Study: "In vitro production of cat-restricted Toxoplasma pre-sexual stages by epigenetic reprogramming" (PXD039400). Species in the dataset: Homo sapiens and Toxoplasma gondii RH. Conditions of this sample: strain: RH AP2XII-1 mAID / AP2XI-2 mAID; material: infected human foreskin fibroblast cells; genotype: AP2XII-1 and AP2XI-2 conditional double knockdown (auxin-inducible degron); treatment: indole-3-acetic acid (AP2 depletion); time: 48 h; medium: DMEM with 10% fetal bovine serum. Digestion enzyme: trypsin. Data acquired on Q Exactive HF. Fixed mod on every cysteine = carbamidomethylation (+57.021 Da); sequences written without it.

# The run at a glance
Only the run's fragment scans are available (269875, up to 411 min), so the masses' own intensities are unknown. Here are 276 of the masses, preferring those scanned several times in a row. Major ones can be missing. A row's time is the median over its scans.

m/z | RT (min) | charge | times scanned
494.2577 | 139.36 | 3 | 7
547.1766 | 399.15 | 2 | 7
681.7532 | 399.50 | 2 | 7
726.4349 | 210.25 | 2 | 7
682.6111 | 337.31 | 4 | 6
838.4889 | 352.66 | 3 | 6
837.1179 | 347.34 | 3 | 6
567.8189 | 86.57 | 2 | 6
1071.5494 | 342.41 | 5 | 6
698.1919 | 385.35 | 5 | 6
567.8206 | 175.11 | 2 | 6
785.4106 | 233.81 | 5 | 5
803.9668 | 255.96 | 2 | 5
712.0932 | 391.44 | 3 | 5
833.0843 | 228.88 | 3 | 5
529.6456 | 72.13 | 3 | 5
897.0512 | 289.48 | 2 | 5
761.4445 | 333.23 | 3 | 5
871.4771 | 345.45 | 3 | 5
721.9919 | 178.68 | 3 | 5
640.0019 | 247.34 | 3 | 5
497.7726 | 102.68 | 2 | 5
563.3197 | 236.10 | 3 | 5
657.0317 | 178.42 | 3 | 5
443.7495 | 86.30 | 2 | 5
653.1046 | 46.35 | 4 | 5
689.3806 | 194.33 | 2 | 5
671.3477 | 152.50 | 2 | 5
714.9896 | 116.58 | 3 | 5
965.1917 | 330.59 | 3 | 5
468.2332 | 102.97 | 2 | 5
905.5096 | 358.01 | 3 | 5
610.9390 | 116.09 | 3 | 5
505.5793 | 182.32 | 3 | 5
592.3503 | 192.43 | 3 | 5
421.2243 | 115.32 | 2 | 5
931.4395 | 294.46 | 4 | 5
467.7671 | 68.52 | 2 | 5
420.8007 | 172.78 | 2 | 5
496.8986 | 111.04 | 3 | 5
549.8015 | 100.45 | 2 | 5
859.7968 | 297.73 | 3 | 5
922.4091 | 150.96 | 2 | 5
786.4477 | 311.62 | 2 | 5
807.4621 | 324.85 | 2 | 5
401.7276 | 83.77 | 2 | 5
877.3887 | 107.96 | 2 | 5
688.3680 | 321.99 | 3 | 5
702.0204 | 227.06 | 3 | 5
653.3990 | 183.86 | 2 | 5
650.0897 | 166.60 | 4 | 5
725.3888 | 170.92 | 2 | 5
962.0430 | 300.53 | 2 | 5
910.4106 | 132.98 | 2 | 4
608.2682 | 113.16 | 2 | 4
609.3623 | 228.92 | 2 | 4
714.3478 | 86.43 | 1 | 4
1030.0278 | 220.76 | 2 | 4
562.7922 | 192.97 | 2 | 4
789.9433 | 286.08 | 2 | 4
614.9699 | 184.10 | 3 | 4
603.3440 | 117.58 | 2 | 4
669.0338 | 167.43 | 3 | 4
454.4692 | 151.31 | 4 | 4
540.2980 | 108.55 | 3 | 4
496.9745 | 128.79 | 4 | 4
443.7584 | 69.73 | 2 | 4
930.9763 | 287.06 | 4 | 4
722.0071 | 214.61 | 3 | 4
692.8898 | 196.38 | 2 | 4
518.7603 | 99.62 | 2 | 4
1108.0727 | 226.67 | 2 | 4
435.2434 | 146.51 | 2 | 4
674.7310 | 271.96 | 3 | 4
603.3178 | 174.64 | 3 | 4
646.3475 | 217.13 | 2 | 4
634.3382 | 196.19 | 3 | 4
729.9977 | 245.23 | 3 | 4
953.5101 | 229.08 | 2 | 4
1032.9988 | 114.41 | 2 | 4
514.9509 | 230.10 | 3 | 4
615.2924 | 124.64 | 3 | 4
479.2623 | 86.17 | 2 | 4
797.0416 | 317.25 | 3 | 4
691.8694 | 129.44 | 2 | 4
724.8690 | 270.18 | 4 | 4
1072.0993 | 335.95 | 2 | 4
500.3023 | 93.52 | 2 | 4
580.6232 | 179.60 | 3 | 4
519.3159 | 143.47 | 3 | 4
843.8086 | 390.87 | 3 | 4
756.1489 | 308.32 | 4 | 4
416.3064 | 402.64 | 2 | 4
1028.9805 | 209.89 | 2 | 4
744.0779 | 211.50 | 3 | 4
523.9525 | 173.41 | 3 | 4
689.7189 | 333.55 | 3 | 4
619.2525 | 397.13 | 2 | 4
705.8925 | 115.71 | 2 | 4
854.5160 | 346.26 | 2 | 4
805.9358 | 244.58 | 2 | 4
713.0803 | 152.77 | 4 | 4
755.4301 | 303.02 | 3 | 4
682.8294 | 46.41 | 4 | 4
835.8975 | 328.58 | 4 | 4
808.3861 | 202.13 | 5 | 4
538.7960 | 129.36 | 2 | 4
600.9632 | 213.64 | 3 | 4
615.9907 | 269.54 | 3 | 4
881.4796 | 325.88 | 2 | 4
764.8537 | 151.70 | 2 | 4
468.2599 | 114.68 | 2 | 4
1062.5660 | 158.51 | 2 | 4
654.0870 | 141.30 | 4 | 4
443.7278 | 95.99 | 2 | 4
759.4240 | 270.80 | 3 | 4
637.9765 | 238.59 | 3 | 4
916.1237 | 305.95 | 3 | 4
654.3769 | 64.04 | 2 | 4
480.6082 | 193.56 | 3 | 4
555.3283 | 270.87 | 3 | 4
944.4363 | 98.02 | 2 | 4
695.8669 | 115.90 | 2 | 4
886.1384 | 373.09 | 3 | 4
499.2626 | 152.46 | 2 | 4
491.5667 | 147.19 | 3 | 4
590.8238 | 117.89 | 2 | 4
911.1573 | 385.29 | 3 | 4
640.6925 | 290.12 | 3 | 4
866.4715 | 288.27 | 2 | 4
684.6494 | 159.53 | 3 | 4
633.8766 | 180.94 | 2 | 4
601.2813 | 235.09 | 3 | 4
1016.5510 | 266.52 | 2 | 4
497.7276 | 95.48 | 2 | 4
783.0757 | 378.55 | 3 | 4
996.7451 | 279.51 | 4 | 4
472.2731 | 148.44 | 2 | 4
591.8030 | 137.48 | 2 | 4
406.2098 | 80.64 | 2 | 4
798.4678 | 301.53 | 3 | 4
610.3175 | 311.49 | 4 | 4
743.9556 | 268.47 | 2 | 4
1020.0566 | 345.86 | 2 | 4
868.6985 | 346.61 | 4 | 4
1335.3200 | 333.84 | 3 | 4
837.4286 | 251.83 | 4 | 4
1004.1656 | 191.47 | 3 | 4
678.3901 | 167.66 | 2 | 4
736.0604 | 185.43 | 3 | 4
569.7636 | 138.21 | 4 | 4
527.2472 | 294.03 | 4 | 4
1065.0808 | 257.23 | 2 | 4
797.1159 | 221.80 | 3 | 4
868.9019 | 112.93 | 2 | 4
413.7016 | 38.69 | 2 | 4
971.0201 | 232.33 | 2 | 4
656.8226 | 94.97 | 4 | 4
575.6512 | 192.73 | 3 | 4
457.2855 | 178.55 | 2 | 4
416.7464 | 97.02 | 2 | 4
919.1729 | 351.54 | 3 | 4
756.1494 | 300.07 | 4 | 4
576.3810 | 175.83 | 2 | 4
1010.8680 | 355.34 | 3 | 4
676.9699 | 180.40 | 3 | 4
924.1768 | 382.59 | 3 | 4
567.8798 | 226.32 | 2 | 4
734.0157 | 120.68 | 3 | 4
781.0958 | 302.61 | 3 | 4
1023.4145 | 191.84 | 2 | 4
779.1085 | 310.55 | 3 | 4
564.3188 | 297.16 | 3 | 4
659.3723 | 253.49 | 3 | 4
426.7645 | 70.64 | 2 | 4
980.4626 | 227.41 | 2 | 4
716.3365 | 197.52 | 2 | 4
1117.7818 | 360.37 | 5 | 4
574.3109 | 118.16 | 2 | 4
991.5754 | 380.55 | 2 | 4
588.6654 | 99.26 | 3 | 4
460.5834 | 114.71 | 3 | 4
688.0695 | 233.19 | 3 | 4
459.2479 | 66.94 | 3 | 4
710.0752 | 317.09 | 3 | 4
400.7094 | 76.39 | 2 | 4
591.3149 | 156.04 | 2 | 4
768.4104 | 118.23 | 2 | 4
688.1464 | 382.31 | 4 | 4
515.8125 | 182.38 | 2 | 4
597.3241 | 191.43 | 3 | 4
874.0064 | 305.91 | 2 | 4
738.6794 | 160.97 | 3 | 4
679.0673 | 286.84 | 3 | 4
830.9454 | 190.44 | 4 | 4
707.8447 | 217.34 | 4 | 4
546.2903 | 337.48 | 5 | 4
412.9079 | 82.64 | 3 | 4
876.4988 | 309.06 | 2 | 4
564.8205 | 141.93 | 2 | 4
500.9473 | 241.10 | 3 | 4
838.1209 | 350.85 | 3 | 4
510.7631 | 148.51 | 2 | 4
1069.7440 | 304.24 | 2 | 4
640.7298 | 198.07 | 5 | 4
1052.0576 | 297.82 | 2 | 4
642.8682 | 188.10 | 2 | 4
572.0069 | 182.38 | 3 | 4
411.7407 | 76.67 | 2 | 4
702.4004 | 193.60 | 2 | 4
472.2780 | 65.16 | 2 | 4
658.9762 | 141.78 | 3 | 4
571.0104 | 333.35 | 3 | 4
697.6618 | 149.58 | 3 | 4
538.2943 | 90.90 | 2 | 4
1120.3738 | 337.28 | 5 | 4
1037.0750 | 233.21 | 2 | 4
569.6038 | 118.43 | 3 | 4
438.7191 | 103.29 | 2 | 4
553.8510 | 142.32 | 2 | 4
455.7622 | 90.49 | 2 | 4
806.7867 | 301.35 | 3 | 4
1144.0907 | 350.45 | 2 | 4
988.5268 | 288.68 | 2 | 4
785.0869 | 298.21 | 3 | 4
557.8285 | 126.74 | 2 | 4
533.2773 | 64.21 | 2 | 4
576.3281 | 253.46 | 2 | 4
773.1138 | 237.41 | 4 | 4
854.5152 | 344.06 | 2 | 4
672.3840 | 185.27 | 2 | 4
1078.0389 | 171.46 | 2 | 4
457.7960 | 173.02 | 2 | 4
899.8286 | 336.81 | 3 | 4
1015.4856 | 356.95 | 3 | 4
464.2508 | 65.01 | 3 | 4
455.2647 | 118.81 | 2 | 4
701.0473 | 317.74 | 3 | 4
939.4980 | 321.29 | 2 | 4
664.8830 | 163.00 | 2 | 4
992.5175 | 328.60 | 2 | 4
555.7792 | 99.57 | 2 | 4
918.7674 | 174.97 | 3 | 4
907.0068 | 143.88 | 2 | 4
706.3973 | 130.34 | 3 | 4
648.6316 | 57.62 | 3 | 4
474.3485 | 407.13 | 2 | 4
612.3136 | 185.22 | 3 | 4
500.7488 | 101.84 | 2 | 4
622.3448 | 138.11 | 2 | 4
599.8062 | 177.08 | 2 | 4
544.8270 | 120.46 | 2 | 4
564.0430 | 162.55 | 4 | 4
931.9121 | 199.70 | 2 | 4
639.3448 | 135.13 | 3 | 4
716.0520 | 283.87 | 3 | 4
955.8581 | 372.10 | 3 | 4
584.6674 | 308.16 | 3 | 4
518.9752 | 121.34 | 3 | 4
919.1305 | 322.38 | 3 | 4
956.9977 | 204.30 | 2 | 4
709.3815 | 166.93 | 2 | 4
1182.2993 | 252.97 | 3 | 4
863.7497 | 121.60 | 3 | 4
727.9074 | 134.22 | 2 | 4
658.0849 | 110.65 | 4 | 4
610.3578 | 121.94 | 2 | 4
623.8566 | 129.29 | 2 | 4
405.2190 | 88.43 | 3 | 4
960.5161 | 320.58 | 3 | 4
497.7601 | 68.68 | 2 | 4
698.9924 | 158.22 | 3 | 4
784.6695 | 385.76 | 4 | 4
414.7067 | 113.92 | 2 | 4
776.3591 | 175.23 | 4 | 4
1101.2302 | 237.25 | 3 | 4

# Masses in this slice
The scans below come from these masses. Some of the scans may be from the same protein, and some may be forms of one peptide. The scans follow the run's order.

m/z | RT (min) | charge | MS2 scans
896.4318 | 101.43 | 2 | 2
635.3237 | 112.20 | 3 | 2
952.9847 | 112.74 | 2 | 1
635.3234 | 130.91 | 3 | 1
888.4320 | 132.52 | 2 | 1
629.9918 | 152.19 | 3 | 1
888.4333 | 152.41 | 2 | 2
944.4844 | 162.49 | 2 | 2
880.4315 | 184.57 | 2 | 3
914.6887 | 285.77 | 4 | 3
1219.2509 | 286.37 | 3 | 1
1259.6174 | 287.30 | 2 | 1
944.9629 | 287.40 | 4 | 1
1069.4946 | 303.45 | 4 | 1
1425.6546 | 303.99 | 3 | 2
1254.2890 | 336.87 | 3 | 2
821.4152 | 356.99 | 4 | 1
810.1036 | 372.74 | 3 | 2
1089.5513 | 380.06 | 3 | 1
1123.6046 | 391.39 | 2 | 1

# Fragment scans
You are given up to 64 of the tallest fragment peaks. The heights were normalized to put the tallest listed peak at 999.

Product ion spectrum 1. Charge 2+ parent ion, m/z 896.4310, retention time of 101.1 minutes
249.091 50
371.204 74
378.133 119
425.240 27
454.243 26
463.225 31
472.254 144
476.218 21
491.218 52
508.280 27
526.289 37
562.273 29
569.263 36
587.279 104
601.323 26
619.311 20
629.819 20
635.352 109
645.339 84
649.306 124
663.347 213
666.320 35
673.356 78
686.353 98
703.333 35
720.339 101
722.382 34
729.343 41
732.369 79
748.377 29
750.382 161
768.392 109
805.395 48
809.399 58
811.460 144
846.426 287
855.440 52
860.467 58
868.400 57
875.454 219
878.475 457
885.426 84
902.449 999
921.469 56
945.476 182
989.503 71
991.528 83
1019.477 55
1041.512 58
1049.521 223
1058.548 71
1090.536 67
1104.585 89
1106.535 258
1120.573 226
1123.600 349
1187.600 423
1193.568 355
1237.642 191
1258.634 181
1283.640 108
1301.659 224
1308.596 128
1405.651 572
Peak annotations: 1187.600 y(10), 1123.600 y(10)-CH4SO, 875.454 y(7), 1237.642 y(11)-CH4SO, 811.460 y(7)-CH4SO, 378.133 b(3), 1283.640 y(11)-H2O, 989.503 y(8), 1090.536 y(9), 491.218 b(4), 249.091 b(2), 463.225 a(4), 601.323 y(5)-CH4SO
Sequence: TM(ox)EINPTNPIM(ox)EELK 0.99
Source protein: Heat shock protein 90 (BN1205_082150, A0A0F7V6Y1, Toxoplasma gondii)

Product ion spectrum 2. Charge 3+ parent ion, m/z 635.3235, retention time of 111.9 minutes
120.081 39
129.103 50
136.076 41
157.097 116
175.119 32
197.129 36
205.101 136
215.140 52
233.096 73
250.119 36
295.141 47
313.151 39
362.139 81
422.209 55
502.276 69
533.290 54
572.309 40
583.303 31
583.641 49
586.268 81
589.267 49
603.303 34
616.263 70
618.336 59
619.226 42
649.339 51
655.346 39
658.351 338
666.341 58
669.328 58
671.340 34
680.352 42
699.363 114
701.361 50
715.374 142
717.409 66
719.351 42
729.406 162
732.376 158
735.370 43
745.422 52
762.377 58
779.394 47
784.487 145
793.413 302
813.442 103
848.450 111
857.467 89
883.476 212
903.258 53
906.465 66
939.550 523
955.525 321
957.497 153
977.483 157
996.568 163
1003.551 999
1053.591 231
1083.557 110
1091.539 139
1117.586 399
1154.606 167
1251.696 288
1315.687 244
Peak annotations: 1003.551 y(8), 939.550 y(8)-CH4SO, 1117.586 y(9), 658.351 y(11)++, 793.413 y(6), 1251.696 y(11)-CH4SO, 1315.687 y(11), 1053.591 y(9)-CH4SO, 715.374 y(12)++, 205.101 a(2), 362.139 b(3), 233.096 b(2), 616.263 int(PIM(ox)EE), 502.276 y(8)++, 129.103 y(1)-H2O, 589.267 b(5), 295.141 int(NPT-H2O), 313.151 int(NPT)
Sequence: TMEINPTNPIM(ox)EELKK 0.90
Source protein: Heat shock protein 90 (BN1205_082150, A0A0F7V6Y1, Toxoplasma gondii)

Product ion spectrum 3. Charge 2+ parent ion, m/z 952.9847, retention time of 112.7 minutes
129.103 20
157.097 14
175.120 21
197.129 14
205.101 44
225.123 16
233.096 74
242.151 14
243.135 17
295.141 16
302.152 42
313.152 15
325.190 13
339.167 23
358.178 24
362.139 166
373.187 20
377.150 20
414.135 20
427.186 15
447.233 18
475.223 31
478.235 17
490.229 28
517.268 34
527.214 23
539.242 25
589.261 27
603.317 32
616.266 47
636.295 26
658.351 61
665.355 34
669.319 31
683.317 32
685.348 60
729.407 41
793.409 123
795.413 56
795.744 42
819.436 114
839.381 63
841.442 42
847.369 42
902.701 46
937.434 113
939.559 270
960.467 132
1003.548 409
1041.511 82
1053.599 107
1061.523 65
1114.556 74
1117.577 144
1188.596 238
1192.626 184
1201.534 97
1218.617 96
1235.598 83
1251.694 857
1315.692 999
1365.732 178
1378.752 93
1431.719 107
Peak annotations: 1315.692 y(11), 1251.694 y(11)-CH4SO, 1003.548 y(8), 1365.732 y(12)-CH4SO, 362.139 b(3), 1117.577 y(9), 793.409 y(6), 1053.599 y(9)-CH4SO, 1218.617 y(10), 233.096 b(2), 658.351 y(11)++, 616.266 int(PIM(ox)EE), 205.101 a(2), 475.223 b(4), 589.261 b(5), 358.178 int(PIM(ox)), 129.103 y(1)-H2O, 295.141 int(NPT-H2O), 313.152 int(NPT), 325.190 int(INP)
Sequence: TMEINPTNPIM(ox)EELKK at M+1 0.99
Source protein: Heat shock protein 90 (BN1205_082150, A0A0F7V6Y1, Toxoplasma gondii)

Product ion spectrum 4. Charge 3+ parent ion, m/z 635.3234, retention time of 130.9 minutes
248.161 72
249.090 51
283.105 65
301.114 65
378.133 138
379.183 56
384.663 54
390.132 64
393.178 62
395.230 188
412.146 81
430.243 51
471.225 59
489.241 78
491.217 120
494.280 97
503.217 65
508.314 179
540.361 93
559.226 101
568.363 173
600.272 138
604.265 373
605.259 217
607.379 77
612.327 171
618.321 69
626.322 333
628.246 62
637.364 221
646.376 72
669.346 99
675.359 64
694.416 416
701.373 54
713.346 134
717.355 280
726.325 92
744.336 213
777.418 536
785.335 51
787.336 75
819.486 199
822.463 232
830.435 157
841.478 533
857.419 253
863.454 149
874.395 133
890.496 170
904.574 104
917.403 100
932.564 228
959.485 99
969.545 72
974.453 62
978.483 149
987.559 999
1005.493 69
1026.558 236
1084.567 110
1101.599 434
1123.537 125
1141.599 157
Compared with scan 1, this peptide measures about 112.10 Da heavier. The peaks in common include scan 1's b(2), b(3) and b(4). Shifted by that mass: scan 1's y(7) to 987.559 (y(8) here), y(8) to 1101.599 (y(9) here).
Peak annotations: 987.559 y(8), 777.418 y(6), 1101.599 y(9), 605.259 b(5), 890.496 y(7), 378.133 b(3), 600.272 int(PIMEE), 491.217 b(4), 1084.567 y(9)-NH3, 917.403 b(8), 494.280 y(8)++, 646.376 y(5), 969.545 y(8)-H2O, 503.217 int(IMEE), 390.132 int(MEE), 471.225 int(PIME), 249.090 b(2)
Sequence: TM(ox)EINPTNPIMEELKK 0.99
Source protein: Heat shock protein 90 (BN1205_082150, A0A0F7V6Y1, Toxoplasma gondii)
Probable second peptide in the scan: QDGQFSVLFTK, charge 2, m/z 635.33; its peaks: 248.161 y(2), 301.114 b(3), 395.230 y(3), 508.314 y(4), 607.379 y(5), 694.416 y(6), 841.478 y(7), 1026.558 y(9), 1123.537 b(10)

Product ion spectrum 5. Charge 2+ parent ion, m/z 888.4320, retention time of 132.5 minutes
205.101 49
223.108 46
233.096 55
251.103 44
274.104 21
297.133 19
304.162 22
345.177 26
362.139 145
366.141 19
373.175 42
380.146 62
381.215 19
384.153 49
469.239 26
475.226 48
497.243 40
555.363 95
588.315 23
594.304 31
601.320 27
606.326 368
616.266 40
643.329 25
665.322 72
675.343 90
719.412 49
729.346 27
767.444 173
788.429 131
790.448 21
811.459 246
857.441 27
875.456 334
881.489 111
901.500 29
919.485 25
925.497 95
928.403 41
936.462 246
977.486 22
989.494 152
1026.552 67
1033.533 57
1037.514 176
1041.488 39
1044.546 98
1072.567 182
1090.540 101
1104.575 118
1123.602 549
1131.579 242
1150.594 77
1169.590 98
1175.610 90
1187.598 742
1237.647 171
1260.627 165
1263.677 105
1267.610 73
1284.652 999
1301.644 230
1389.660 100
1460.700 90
Compared with scan 1, the neutral mass is about 16.00 Da lighter. Recurring here: scan 1's y(7), y(8), y(9) and y(10). Shifted by that mass: that scan's b(2) to 233.096, b(3) to 362.139, b(4) to 475.226.
Peak annotations: 1187.598 y(10), 1123.602 y(10)-CH4SO, 875.456 y(7), 811.459 y(7)-CH4SO, 1301.644 y(11), 1237.647 y(11)-CH4SO, 989.494 y(8), 362.139 b(3), 1090.540 y(9), 1169.590 y(10)-H2O, 925.497 y(8)-CH4SO, 665.322 y(5), 1026.552 y(9)-CH4SO, 233.096 b(2), 205.101 a(2), 475.226 b(4), 616.266 int(PIM(ox)EE), 594.304 y(10)++, 857.441 y(7)-H2O, 601.320 y(5)-CH4SO, 729.346 int(PIM(ox)EEL)
Sequence: TMEINPTNPIM(ox)EELK 0.99
Source protein: Heat shock protein 90 (BN1205_082150, A0A0F7V6Y1, Toxoplasma gondii)
Probable second peptide in the scan: SYELPDGNIITVGNER, charge 2, m/z 888.94; its peaks: 251.103 b(2), 304.162 y(2), 380.146 b(3), 675.343 y(6), 788.429 y(7), 1284.652 y(12)

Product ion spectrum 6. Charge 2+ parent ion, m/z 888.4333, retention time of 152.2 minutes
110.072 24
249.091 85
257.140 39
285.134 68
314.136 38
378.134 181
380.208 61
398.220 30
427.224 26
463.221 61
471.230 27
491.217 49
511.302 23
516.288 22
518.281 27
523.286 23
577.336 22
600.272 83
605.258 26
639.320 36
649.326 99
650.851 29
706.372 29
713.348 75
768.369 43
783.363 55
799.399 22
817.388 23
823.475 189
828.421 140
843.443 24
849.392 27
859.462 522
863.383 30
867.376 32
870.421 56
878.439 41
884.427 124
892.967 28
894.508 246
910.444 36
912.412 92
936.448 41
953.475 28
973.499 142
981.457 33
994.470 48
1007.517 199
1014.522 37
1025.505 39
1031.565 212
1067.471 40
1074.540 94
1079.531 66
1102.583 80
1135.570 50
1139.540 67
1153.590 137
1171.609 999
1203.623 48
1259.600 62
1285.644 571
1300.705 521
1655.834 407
Relative to scan 1, this peptide measures about 16.00 Da lighter. Shared peaks include that scan's b(2), b(3) and b(4). Shifted by that mass: scan 1's y(7) to 859.462, y(8) to 973.499, y(9) to 1074.540, y(10) to 1171.609.
Peak annotations: 1171.609 y(10), 1285.644 y(11), 859.462 y(7), 378.134 b(3), 973.499 y(8), 1153.590 y(10)-H2O, 649.326 y(5), 1074.540 y(9), 249.091 b(2), 600.272 int(PIMEE), 713.348 int(PIMEEL), 463.221 a(4), 491.217 b(4), 314.136 b(3)-CH4SO, 518.281 y(4), 471.230 int(PIME), 605.258 b(5), 523.286 int(PTNPI)
Sequence: TM(ox)EINPTNPIMEELK 0.99
Source protein: Heat shock protein 90 (BN1205_082150, A0A0F7V6Y1, Toxoplasma gondii)

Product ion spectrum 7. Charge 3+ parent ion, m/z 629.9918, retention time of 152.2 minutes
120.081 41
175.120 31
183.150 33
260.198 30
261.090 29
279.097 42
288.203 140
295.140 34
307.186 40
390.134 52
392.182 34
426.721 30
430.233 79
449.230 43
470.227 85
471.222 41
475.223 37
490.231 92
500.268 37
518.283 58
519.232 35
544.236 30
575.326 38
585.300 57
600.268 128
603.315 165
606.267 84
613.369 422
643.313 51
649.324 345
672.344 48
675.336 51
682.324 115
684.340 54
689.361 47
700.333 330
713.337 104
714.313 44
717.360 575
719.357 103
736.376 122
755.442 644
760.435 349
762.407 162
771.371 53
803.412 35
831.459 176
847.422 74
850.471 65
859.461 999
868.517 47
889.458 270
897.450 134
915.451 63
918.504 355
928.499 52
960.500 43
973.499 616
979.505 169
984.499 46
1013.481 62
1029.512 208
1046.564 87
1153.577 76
Compared with scan 6, this peptide measures about 112.10 Da heavier. Shared peaks include that scan's y(4), y(5), y(7) and y(8). Moved by the same mass: scan 6's b(3) to 490.231 (b(4) here), b(4) to 603.315 (b(5) here), b(5) to 717.360 (b(6) here).
Peak annotations: 859.461 y(7), 973.499 y(8), 717.360 b(6), 649.324 y(5), 700.333 b(6)-NH3, 1029.512 b(9), 603.315 b(5), 762.407 y(6), 897.450 b(8)-H2O, 600.268 int(PIMEE), 490.231 b(4), 430.233 y(7)++, 1153.577 y(10)-H2O, 915.451 b(8), 518.283 y(4), 585.300 b(5)-H2O, 390.134 int(MEE), 689.361 a(6), 449.230 b(8)-H2O++, 575.326 a(5), 475.223 int(TMEI), 500.268 y(4)-H2O, 260.198 y(2), 261.090 int(ME)
Sequence: KTMEINPTNPIMEELK 0.99
Source protein: Heat shock protein 90 (BN1205_082150, A0A0F7V6Y1, Toxoplasma gondii)

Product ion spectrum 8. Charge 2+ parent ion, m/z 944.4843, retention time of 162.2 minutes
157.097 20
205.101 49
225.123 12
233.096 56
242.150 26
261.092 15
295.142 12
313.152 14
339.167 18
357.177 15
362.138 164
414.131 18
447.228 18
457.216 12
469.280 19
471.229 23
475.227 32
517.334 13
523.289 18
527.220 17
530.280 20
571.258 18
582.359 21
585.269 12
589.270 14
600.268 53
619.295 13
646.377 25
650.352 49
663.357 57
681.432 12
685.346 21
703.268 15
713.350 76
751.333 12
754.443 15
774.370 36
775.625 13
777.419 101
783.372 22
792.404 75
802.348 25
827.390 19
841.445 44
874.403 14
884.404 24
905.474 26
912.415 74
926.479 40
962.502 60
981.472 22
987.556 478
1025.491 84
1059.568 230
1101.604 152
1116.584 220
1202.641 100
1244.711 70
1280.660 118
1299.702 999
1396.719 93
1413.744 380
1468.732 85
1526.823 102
Relative to scan 4, the neutral mass is about 15.99 Da lighter. Shared peaks include that scan's y(5), y(6), y(8) and y(9). Moved by the same mass: that scan's b(2) to 233.096, b(3) to 362.138, b(4) to 475.227, b(5) to 589.270.
Peak annotations: 1299.702 y(11), 987.556 y(8), 1413.744 y(12), 362.138 b(3), 1101.604 y(9), 1526.823 y(13), 777.419 y(6), 1202.641 y(10), 1396.719 y(12)-NH3, 233.096 b(2), 600.268 int(PIMEE), 650.352 y(11)++, 205.101 a(2), 475.227 b(4), 646.377 y(5), 471.229 int(PIME), 339.167 int(EIN-H2O), 571.258 b(5)-H2O, 447.228 a(4), 523.289 int(PTNPI), 357.177 int(EIN), 261.092 int(ME), 313.152 int(NPT), 589.270 b(5), 517.334 y(4), 457.216 b(4)-H2O, 295.142 int(NPT-H2O)
Sequence: TMEINPTNPIMEELKK 0.99
Source protein: Heat shock protein 90 (BN1205_082150, A0A0F7V6Y1, Toxoplasma gondii)

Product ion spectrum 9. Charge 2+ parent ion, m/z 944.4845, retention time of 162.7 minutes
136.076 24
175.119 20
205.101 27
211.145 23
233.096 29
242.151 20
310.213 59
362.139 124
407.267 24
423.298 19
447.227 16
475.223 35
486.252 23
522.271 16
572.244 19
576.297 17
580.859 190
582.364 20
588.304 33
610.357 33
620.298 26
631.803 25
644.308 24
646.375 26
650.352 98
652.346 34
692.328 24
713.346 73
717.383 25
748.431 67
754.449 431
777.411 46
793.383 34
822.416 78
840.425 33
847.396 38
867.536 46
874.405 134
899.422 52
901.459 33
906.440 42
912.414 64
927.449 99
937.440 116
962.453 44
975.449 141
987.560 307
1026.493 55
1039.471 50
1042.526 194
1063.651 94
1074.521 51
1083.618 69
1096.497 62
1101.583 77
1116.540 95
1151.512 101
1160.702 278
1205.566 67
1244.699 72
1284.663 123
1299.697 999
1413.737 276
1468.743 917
The same precursor as scan 8. Shared peaks include scan 8's b(4), y(5), y(6), y(8), y(9), y(11), y(11)++ and y(12).
Peak annotations: 1299.697 y(11), 987.560 y(8), 1413.737 y(12), 362.139 b(3), 650.352 y(11)++, 1101.583 y(9), 777.411 y(6), 475.223 b(4), 233.096 b(2), 205.101 a(2), 646.375 y(5), 572.244 b(5)-NH3, 447.227 a(4)
Sequence: TMEINPTNPIMEELKK 0.99
Source protein: Heat shock protein 90 (BN1205_082150, A0A0F7V6Y1, Toxoplasma gondii)

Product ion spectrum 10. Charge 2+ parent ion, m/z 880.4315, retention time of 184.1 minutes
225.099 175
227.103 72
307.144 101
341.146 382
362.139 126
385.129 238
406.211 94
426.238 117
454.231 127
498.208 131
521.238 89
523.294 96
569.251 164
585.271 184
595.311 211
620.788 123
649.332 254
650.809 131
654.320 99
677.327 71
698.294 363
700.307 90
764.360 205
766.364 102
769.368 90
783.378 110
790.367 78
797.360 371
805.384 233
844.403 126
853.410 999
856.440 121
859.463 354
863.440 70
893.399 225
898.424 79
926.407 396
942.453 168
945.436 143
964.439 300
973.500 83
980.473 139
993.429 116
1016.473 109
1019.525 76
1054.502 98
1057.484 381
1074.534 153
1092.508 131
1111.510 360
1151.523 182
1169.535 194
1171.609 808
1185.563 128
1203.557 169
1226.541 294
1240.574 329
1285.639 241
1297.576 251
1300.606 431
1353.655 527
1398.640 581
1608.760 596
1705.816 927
Against scan 5, this peptide measures about 16.00 Da lighter. Shared peaks include scan 5's b(3). Moved by the same mass: scan 5's y(5) to 649.332, y(7) to 859.463, y(8) to 973.500, y(9) to 1074.534, y(10) to 1171.609.
Peak annotations: 1171.609 y(10), 859.463 y(7), 649.332 y(5), 1285.639 y(11), 1074.534 y(9), 362.139 b(3), 769.368 b(7)-H2O, 973.500 y(8)
Sequence: TMEINPTNPIMEELK 0.90
Source protein: Heat shock protein 90 (BN1205_082150, A0A0F7V6Y1, Toxoplasma gondii)

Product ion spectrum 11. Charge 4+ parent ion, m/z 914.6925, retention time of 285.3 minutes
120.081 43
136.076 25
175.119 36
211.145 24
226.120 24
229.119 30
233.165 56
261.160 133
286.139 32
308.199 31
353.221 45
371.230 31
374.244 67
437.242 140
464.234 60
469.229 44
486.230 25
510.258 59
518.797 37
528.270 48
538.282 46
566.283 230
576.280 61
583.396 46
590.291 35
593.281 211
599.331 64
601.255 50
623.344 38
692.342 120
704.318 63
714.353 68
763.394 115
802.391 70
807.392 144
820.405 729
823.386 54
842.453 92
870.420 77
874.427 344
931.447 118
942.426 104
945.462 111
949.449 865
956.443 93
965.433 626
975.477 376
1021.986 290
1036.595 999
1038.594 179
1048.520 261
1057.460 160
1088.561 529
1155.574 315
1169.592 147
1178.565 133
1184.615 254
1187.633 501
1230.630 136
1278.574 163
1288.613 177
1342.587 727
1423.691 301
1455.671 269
Peak annotations: 949.449 y(9), 820.405 y(8), 965.433 b(17)++, 1155.574 y(21)-NH3++, 1021.986 b(18)++, 1455.671 y(26)-H2O++, 1048.520 y(10), 566.283 int(PPLEE), 593.281 y(5), 1288.613 y(12)-H2O, 807.392 y(15)++, 437.242 int(PPLE), 692.342 y(6), 931.447 y(9)-H2O, 763.394 y(7), 956.443 b(17)-H2O++, 802.391 y(8)-H2O, 599.331 b(6), 464.234 y(4), 353.221 b(4)-H2O, 469.229 int(PLEE), 286.139 int(VEG), 371.230 b(4), 308.199 int(LPP), 229.119 int(ID), 486.230 int(RAEE), 211.145 int(LP)
Sequence: LGLSIDEDDEELRAEEDLPPLEEVEGAVEETSK 0.90
Source protein: Heat shock protein 90 (BN1205_082150, A0A0F7V6Y1, Toxoplasma gondii)

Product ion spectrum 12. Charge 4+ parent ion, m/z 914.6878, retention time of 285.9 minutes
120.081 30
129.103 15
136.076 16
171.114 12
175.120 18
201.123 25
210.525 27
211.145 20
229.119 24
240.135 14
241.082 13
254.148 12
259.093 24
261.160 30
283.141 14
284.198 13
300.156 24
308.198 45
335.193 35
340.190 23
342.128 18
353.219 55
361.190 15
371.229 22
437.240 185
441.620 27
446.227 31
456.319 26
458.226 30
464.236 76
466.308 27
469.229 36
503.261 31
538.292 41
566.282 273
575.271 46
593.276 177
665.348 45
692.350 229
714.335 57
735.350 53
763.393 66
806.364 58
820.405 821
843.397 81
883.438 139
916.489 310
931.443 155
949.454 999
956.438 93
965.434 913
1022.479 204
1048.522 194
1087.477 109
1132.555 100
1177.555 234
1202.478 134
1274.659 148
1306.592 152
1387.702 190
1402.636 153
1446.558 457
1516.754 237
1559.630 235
Same precursor as scan 11. Shared peaks include that scan's b(17)++, y(4), y(5), y(6), y(7), y(8), y(9) and y(10).
Peak annotations: 949.454 y(9), 965.434 b(17)++, 820.405 y(8), 566.282 int(PPLEE), 1516.754 y(14), 1177.555 y(11), 692.350 y(6), 1048.522 y(10), 437.240 int(PPLE), 593.276 y(5), 931.443 y(9)-H2O, 1402.636 y(13)-NH3, 1306.592 y(12), 1087.477 b(10), 956.438 b(17)-H2O++, 843.397 b(8), 464.236 y(4), 763.393 y(7), 353.219 b(4)-H2O, 575.271 y(5)-H2O, 665.348 int(PPLEEV), 308.198 int(LPP), 469.229 int(PLEE), 335.193 y(3), 446.227 y(4)-H2O, 466.308 b(5)-H2O, 201.123 int(LS), 300.156 int(AVE), 229.119 int(ID), 259.093 int(EE), 340.190 int(PLE), 371.229 b(4), 211.145 int(LP), 129.103 y(1)-H2O, 241.082 int(EE-H2O), 284.198 b(3), 171.114 b(2)
Sequence: LGLSIDEDDEELRAEEDLPPLEEVEGAVEETSK 0.99
Source protein: Heat shock protein 90 (BN1205_082150, A0A0F7V6Y1, Toxoplasma gondii)

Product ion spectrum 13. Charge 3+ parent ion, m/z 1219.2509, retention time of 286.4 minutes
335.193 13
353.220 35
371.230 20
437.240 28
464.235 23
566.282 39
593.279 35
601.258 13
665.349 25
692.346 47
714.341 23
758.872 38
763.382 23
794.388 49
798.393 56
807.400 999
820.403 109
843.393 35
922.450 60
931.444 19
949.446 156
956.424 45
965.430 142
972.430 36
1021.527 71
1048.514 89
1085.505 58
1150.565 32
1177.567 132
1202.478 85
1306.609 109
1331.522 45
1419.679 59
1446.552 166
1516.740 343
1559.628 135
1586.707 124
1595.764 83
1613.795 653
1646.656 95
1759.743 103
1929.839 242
Same neutral mass as scan 12, at another charge and at about the same time. Shared peaks include scan 12's y(6), y(7), y(8), y(9), y(10), y(11), y(12) and y(14).
Peak annotations: 807.400 y(15)++, 1613.795 y(15), 1516.740 y(14), 1929.839 b(17), 949.446 y(9), 965.430 b(17)++, 1177.567 y(11), 1586.707 y(28)++, 1306.609 y(12), 820.403 y(8), 1048.514 y(10), 1595.764 y(15)-H2O, 1419.679 y(13), 798.393 y(15)-H2O++, 692.346 y(6), 956.424 b(17)-H2O++, 566.282 int(PPLEE), 758.872 y(14)++, 593.279 y(5), 353.220 b(4)-H2O, 437.240 int(PPLE), 665.349 int(PPLEEV), 763.382 y(7), 464.235 y(4), 371.230 b(4), 931.444 y(9)-H2O, 335.193 y(3)
Sequence: LGLSIDEDDEELRAEEDLPPLEEVEGAVEETSK 0.99
Source protein: Heat shock protein 90 (BN1205_082150, A0A0F7V6Y1, Toxoplasma gondii)

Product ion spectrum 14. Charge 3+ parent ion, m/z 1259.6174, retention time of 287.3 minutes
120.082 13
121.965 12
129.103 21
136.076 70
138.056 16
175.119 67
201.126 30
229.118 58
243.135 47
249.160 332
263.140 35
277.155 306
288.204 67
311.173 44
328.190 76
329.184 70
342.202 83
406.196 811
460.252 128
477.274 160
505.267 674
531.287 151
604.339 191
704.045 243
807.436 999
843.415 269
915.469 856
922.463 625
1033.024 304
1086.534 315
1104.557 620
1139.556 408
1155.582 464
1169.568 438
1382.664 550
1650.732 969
Peak annotations: 807.436 y(6), 406.196 b(3), 505.267 b(4), 922.463 y(7), 1382.664 y(11)-CH4SO, 249.160 a(2), 277.155 b(2), 604.339 b(5), 477.274 a(4), 531.287 y(4), 342.202 int(LEV), 329.184 int(LNT), 136.076 imm Y, 288.204 y(2), 175.119 y(1), 229.118 int(EV), 243.135 int(LE), 311.173 int(LNT-H2O)
Sequence: YLEVVLNTLQQASQAQVDKSDYDM(ox)VDYLNELR 0.90
Source protein: Importin subunit beta-1 (KPNB1, Q14974, Homo sapiens)

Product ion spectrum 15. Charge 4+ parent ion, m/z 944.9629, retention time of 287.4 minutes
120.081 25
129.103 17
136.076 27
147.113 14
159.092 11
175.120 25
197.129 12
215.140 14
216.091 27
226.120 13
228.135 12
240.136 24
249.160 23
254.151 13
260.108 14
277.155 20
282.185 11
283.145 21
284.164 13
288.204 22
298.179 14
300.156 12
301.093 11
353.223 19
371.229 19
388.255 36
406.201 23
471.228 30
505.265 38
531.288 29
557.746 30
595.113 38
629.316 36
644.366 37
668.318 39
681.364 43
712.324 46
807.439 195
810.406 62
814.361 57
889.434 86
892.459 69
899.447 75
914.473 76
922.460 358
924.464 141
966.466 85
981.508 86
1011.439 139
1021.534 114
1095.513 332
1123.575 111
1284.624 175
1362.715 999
The same neutral mass as scan 14, in a different charge state and at about the same time. Recurring here: scan 14's b(2), b(3), b(4), y(1), y(2), y(4), y(6) and y(7).
Peak annotations: 922.460 y(7), 1095.513 y(18)++, 807.439 y(6), 1021.534 y(8), 505.265 b(4), 644.366 y(5), 531.288 y(4), 136.076 imm Y, 175.120 y(1), 249.160 a(2), 406.201 b(3), 288.204 y(2), 277.155 b(2)
Sequence: YLEVVLNTLQQASQAQVDKSDYDM(ox)VDYLNELR 0.90
Source protein: Importin subunit beta-1 (KPNB1, Q14974, Homo sapiens)

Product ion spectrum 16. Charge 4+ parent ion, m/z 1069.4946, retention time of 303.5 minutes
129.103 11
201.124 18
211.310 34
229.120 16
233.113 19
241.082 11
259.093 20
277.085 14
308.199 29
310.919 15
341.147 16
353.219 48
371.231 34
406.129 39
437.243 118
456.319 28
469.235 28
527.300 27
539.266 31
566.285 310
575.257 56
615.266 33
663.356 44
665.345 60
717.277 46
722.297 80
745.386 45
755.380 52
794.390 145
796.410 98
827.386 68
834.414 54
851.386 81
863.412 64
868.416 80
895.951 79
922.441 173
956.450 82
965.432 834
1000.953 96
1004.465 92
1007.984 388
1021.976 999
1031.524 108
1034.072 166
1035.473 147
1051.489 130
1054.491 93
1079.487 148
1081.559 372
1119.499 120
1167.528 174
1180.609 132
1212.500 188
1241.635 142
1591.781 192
Relative to scan 11, this peptide measures about 619.21 Da heavier. Shared peaks include scan 11's b(4), b(17)++ and b(18)++. Shifted by that mass: that scan's y(5) to 1212.500 (y(10) here).
Peak annotations: 1021.976 b(18)++, 965.432 b(17)++, 566.285 int(PPLEE), 1212.500 y(10), 437.243 int(PPLE), 353.219 b(4)-H2O, 406.129 int(M(ox)EE), 371.231 b(4), 308.199 int(LPP), 233.113 y(2)
Sequence: LGLSIDEDDEELRAEEDLPPLEEVEGAVEETSKM(ox)EEVD 0.60
Source protein: Heat shock protein 90 (BN1205_082150, A0A0F7V6Y1, Toxoplasma gondii), if the peptide is right

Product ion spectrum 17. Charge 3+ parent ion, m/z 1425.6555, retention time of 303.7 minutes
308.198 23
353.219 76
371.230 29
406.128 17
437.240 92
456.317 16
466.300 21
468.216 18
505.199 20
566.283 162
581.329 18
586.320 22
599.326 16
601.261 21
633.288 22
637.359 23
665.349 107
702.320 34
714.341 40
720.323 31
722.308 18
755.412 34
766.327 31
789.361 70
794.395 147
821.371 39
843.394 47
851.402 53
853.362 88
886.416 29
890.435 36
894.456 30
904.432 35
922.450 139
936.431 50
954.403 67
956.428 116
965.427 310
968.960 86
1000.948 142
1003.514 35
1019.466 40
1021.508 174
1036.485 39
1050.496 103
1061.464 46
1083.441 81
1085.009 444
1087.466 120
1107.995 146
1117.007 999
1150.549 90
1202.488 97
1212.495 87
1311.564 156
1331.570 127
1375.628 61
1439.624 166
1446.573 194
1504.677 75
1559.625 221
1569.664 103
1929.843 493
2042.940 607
Against scan 11, the neutral mass is about 619.20 Da heavier. Recurring here: that scan's b(4) and b(17)++. Shifted by that mass, divided by the ion's charge: that scan's y(4) to 1083.441 (y(9) here), y(5) to 1212.495 (y(10) here), y(6) to 1311.564 (y(11) here), y(8) to 1439.624 (y(13) here), y(15)++ to 1117.007 (y(20)++ here).
Peak annotations: 1117.007 y(20)++, 2042.940 b(18), 1929.843 b(17), 1085.009 y(20)-CH4SO++, 965.427 b(17)++, 1439.624 y(13), 566.283 int(PPLEE), 1311.564 y(11), 1107.995 y(20)-H2O++, 1087.466 b(10), 956.428 b(17)-H2O++, 665.349 int(PPLEEV), 437.240 int(PPLE), 853.362 y(7), 1212.495 y(10), 1083.441 y(9), 353.219 b(4)-H2O, 789.361 y(7)-CH4SO, 954.403 y(8), 1375.628 y(13)-CH4SO, 843.394 b(8), 720.323 y(13)++, 766.327 y(6), 371.230 b(4), 308.198 int(LPP), 466.300 b(5)-H2O, 505.199 int(M(ox)EEV), 581.329 b(6)-H2O, 406.128 int(M(ox)EE)
Sequence: LGLSIDEDDEELRAEEDLPPLEEVEGAVEETSKM(ox)EEVD 0.90
Source protein: Heat shock protein 90 (BN1205_082150, A0A0F7V6Y1, Toxoplasma gondii)

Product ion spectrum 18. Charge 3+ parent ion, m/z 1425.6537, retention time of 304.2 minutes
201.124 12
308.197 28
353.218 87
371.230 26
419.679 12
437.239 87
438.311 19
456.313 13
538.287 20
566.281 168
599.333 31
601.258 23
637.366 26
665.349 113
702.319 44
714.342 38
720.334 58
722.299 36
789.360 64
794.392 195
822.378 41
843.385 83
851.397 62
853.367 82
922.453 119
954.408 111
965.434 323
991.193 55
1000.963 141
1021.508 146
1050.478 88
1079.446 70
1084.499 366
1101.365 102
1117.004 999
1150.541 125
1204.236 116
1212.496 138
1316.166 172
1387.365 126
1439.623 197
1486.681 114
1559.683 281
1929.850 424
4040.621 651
Same precursor as scan 17. The peaks in common include that scan's b(4), b(17), b(17)++, y(7), y(8), y(10), y(13) and y(20)++.
Peak annotations: 1117.004 y(20)++, 1929.850 b(17), 965.434 b(17)++, 1439.623 y(13), 566.281 int(PPLEE), 1212.496 y(10), 665.349 int(PPLEEV), 954.408 y(8), 353.218 b(4)-H2O, 437.239 int(PPLE), 843.385 b(15)++, 853.367 y(7), 789.360 y(7)-CH4SO, 599.333 b(6), 308.197 int(LPP), 371.230 b(4), 201.124 int(LS)
Sequence: LGLSIDEDDEELRAEEDLPPLEEVEGAVEETSKM(ox)EEVD 0.60
Source protein: Heat shock protein 90 (BN1205_082150, A0A0F7V6Y1, Toxoplasma gondii), if the peptide is right

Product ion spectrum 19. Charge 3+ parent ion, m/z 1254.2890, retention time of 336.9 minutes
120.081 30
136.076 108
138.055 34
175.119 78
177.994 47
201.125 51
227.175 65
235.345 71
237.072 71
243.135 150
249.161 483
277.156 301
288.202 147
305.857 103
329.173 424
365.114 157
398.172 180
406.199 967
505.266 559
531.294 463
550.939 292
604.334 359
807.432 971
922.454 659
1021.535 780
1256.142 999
Against scan 15, the neutral mass is about 15.98 Da lighter. The peaks in common include scan 15's b(3), b(4), y(1), y(2), y(4), y(6), y(7) and y(8).
Peak annotations: 807.432 y(6), 406.199 b(3), 1021.535 y(8), 922.454 y(7), 505.266 b(4), 249.161 a(2), 531.294 y(4), 604.334 b(5), 277.156 b(2), 243.135 int(LE), 288.202 y(2), 136.076 imm Y, 175.119 y(1)
Sequence: YLEVVLNTLQQASQAQVDKSDYDMVDYLNELR 0.90
Source protein: Importin subunit beta-1 (KPNB1, Q14974, Homo sapiens)

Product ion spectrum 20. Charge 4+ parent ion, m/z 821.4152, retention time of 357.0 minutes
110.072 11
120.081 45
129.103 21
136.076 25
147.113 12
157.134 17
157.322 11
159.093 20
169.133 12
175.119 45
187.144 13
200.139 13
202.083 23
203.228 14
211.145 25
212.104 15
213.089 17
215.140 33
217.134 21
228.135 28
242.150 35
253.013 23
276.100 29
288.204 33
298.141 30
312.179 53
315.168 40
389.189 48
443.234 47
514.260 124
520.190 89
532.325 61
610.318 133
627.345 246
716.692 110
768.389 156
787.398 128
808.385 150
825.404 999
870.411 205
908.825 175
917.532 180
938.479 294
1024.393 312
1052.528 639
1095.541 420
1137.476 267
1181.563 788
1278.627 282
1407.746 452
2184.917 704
Peak annotations: 825.404 y(7), 1181.563 y(10), 1052.528 y(9), 1407.746 y(12), 938.479 y(8), 627.345 b(6), 768.389 y(6), 808.385 y(7)-NH3, 610.318 b(6)-NH3, 514.260 b(5), 520.190 int(PFCD), 312.179 y(2), 389.189 int(M(ox)QL), 175.119 y(1), 120.081 imm F, 315.168 int(SNI), 242.150 int(LQ), 276.100 int(M(ox)Q), 228.135 int(NI), 211.145 int(IP), 202.083 int(SN), 157.134 a(2), 200.139 int(NI-CO), 110.072 imm H
Sequence: ALQSNIIPFCDEVM(ox)QLLLENLGNENVHR 0.90
Source protein: Importin subunit beta-1 (KPNB1, Q14974, Homo sapiens)

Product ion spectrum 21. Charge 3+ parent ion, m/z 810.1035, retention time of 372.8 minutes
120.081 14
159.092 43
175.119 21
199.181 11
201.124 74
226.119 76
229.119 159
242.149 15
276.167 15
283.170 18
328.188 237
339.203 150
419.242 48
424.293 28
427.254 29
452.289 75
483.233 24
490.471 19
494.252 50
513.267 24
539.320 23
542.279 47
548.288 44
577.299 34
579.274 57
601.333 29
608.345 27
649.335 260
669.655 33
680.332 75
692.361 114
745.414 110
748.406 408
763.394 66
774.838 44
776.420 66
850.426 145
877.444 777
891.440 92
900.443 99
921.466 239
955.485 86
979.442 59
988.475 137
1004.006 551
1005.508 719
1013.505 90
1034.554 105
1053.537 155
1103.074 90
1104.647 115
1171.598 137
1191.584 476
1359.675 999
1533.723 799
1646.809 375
Peak annotations: -
Sequence: not identified

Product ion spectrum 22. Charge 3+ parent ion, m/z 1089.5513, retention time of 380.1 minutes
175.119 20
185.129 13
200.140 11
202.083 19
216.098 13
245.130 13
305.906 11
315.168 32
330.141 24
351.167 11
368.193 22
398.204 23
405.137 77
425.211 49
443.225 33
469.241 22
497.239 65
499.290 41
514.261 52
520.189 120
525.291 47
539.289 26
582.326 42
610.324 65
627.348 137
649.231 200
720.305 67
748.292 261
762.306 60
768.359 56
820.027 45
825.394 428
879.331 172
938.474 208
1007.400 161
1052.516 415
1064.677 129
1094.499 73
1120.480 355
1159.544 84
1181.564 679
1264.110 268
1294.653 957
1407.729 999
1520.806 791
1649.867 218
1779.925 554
Compared with scan 20, this peptide measures about 16.00 Da lighter. Recurring here: that scan's b(5), b(6), y(1), y(7), y(8), y(9), y(10) and y(12).
Peak annotations: 1407.729 y(12), 1294.653 y(11), 1520.806 y(13), 1181.564 y(10), 1779.925 y(15), 825.394 y(7), 1052.516 y(9), 1264.110 y(21)++, 748.292 int(PFCDEV), 938.474 y(8), 649.231 int(PFCDE), 627.348 b(6), 520.189 int(PFCD), 497.239 b(5)-NH3, 610.324 b(6)-NH3, 514.261 b(5), 525.291 y(4), 443.225 int(LQSN), 315.168 int(SNI), 330.141 int(QSN), 175.119 y(1), 202.083 int(SN), 245.130 int(PF), 216.098 int(QS), 185.129 b(2)
Sequence: ALQSNIIPFCDEVMQLLLENLGNENVHR 0.99
Source protein: Importin subunit beta-1 (KPNB1, Q14974, Homo sapiens)

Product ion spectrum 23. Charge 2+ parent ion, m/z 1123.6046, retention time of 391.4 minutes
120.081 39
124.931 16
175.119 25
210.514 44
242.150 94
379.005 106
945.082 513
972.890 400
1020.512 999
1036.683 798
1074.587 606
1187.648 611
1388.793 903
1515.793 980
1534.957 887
Peak annotations: 1187.648 y(10), 1074.587 y(9), 242.150 b(2), 120.081 imm F, 175.119 y(1)
Sequence: IQFNDLQSLLCATLQNVLR 0.60
Source protein: Importin subunit beta-1 (KPNB1, Q14974, Homo sapiens), if the peptide is right

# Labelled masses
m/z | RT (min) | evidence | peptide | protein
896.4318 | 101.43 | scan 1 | TM(ox)EINPTNPIM(ox)EELK | Heat shock protein 90 (A0A0F7V6Y1)
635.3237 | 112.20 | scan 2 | TMEINPTNPIM(ox)EELKK | Heat shock protein 90 (A0A0F7V6Y1)
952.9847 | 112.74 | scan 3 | TMEINPTNPIM(ox)EELKK at M+1 | Heat shock protein 90 (A0A0F7V6Y1)
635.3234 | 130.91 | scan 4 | TM(ox)EINPTNPIMEELKK | Heat shock protein 90 (A0A0F7V6Y1)
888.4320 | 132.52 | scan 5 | TMEINPTNPIM(ox)EELK | Heat shock protein 90 (A0A0F7V6Y1)
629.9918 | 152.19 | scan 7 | KTMEINPTNPIMEELK | Heat shock protein 90 (A0A0F7V6Y1)
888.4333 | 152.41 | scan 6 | TM(ox)EINPTNPIMEELK | Heat shock protein 90 (A0A0F7V6Y1)
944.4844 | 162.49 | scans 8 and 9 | TMEINPTNPIMEELKK | Heat shock protein 90 (A0A0F7V6Y1)
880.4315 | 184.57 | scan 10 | TMEINPTNPIMEELK | Heat shock protein 90 (A0A0F7V6Y1)
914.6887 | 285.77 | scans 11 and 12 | LGLSIDEDDEELRAEEDLPPLEEVEGAVEETSK | Heat shock protein 90 (A0A0F7V6Y1)
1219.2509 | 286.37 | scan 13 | LGLSIDEDDEELRAEEDLPPLEEVEGAVEETSK | Heat shock protein 90 (A0A0F7V6Y1)
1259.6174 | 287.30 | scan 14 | YLEVVLNTLQQASQAQVDKSDYDM(ox)VDYLNELR | KPNB1
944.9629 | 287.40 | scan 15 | YLEVVLNTLQQASQAQVDKSDYDM(ox)VDYLNELR | KPNB1
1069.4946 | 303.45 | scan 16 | LGLSIDEDDEELRAEEDLPPLEEVEGAVEETSKM(ox)EEVD (uncertain) | Heat shock protein 90 (A0A0F7V6Y1), if the peptide is right
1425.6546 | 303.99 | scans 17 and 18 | LGLSIDEDDEELRAEEDLPPLEEVEGAVEETSKM(ox)EEVD | Heat shock protein 90 (A0A0F7V6Y1)
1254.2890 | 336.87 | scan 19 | YLEVVLNTLQQASQAQVDKSDYDMVDYLNELR | KPNB1
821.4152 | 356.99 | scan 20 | ALQSNIIPFCDEVM(ox)QLLLENLGNENVHR | KPNB1
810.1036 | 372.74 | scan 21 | no label | -
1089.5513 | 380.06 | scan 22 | ALQSNIIPFCDEVMQLLLENLGNENVHR | KPNB1
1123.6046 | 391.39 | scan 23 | IQFNDLQSLLCATLQNVLR (uncertain) | KPNB1, if the peptide is right

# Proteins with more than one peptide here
- Scans 1, 2, 3, 4, 5, 6, 7, 8, 9, 10, 11, 12, 13 and 17: 5 peptides of Heat shock protein 90 (BN1205_082150, A0A0F7V6Y1, Toxoplasma gondii). These scans cover residues 609-625 and 671-708 of its 708 residues. Scans 16 and 18 may belong here too.
- Scans 14, 15, 19, 20 and 22: 2 peptides of Importin subunit beta-1 (KPNB1, Q14974, Homo sapiens). These scans cover residues 680-707 and 731-762 of its 876 residues. Scan 23 may belong here too.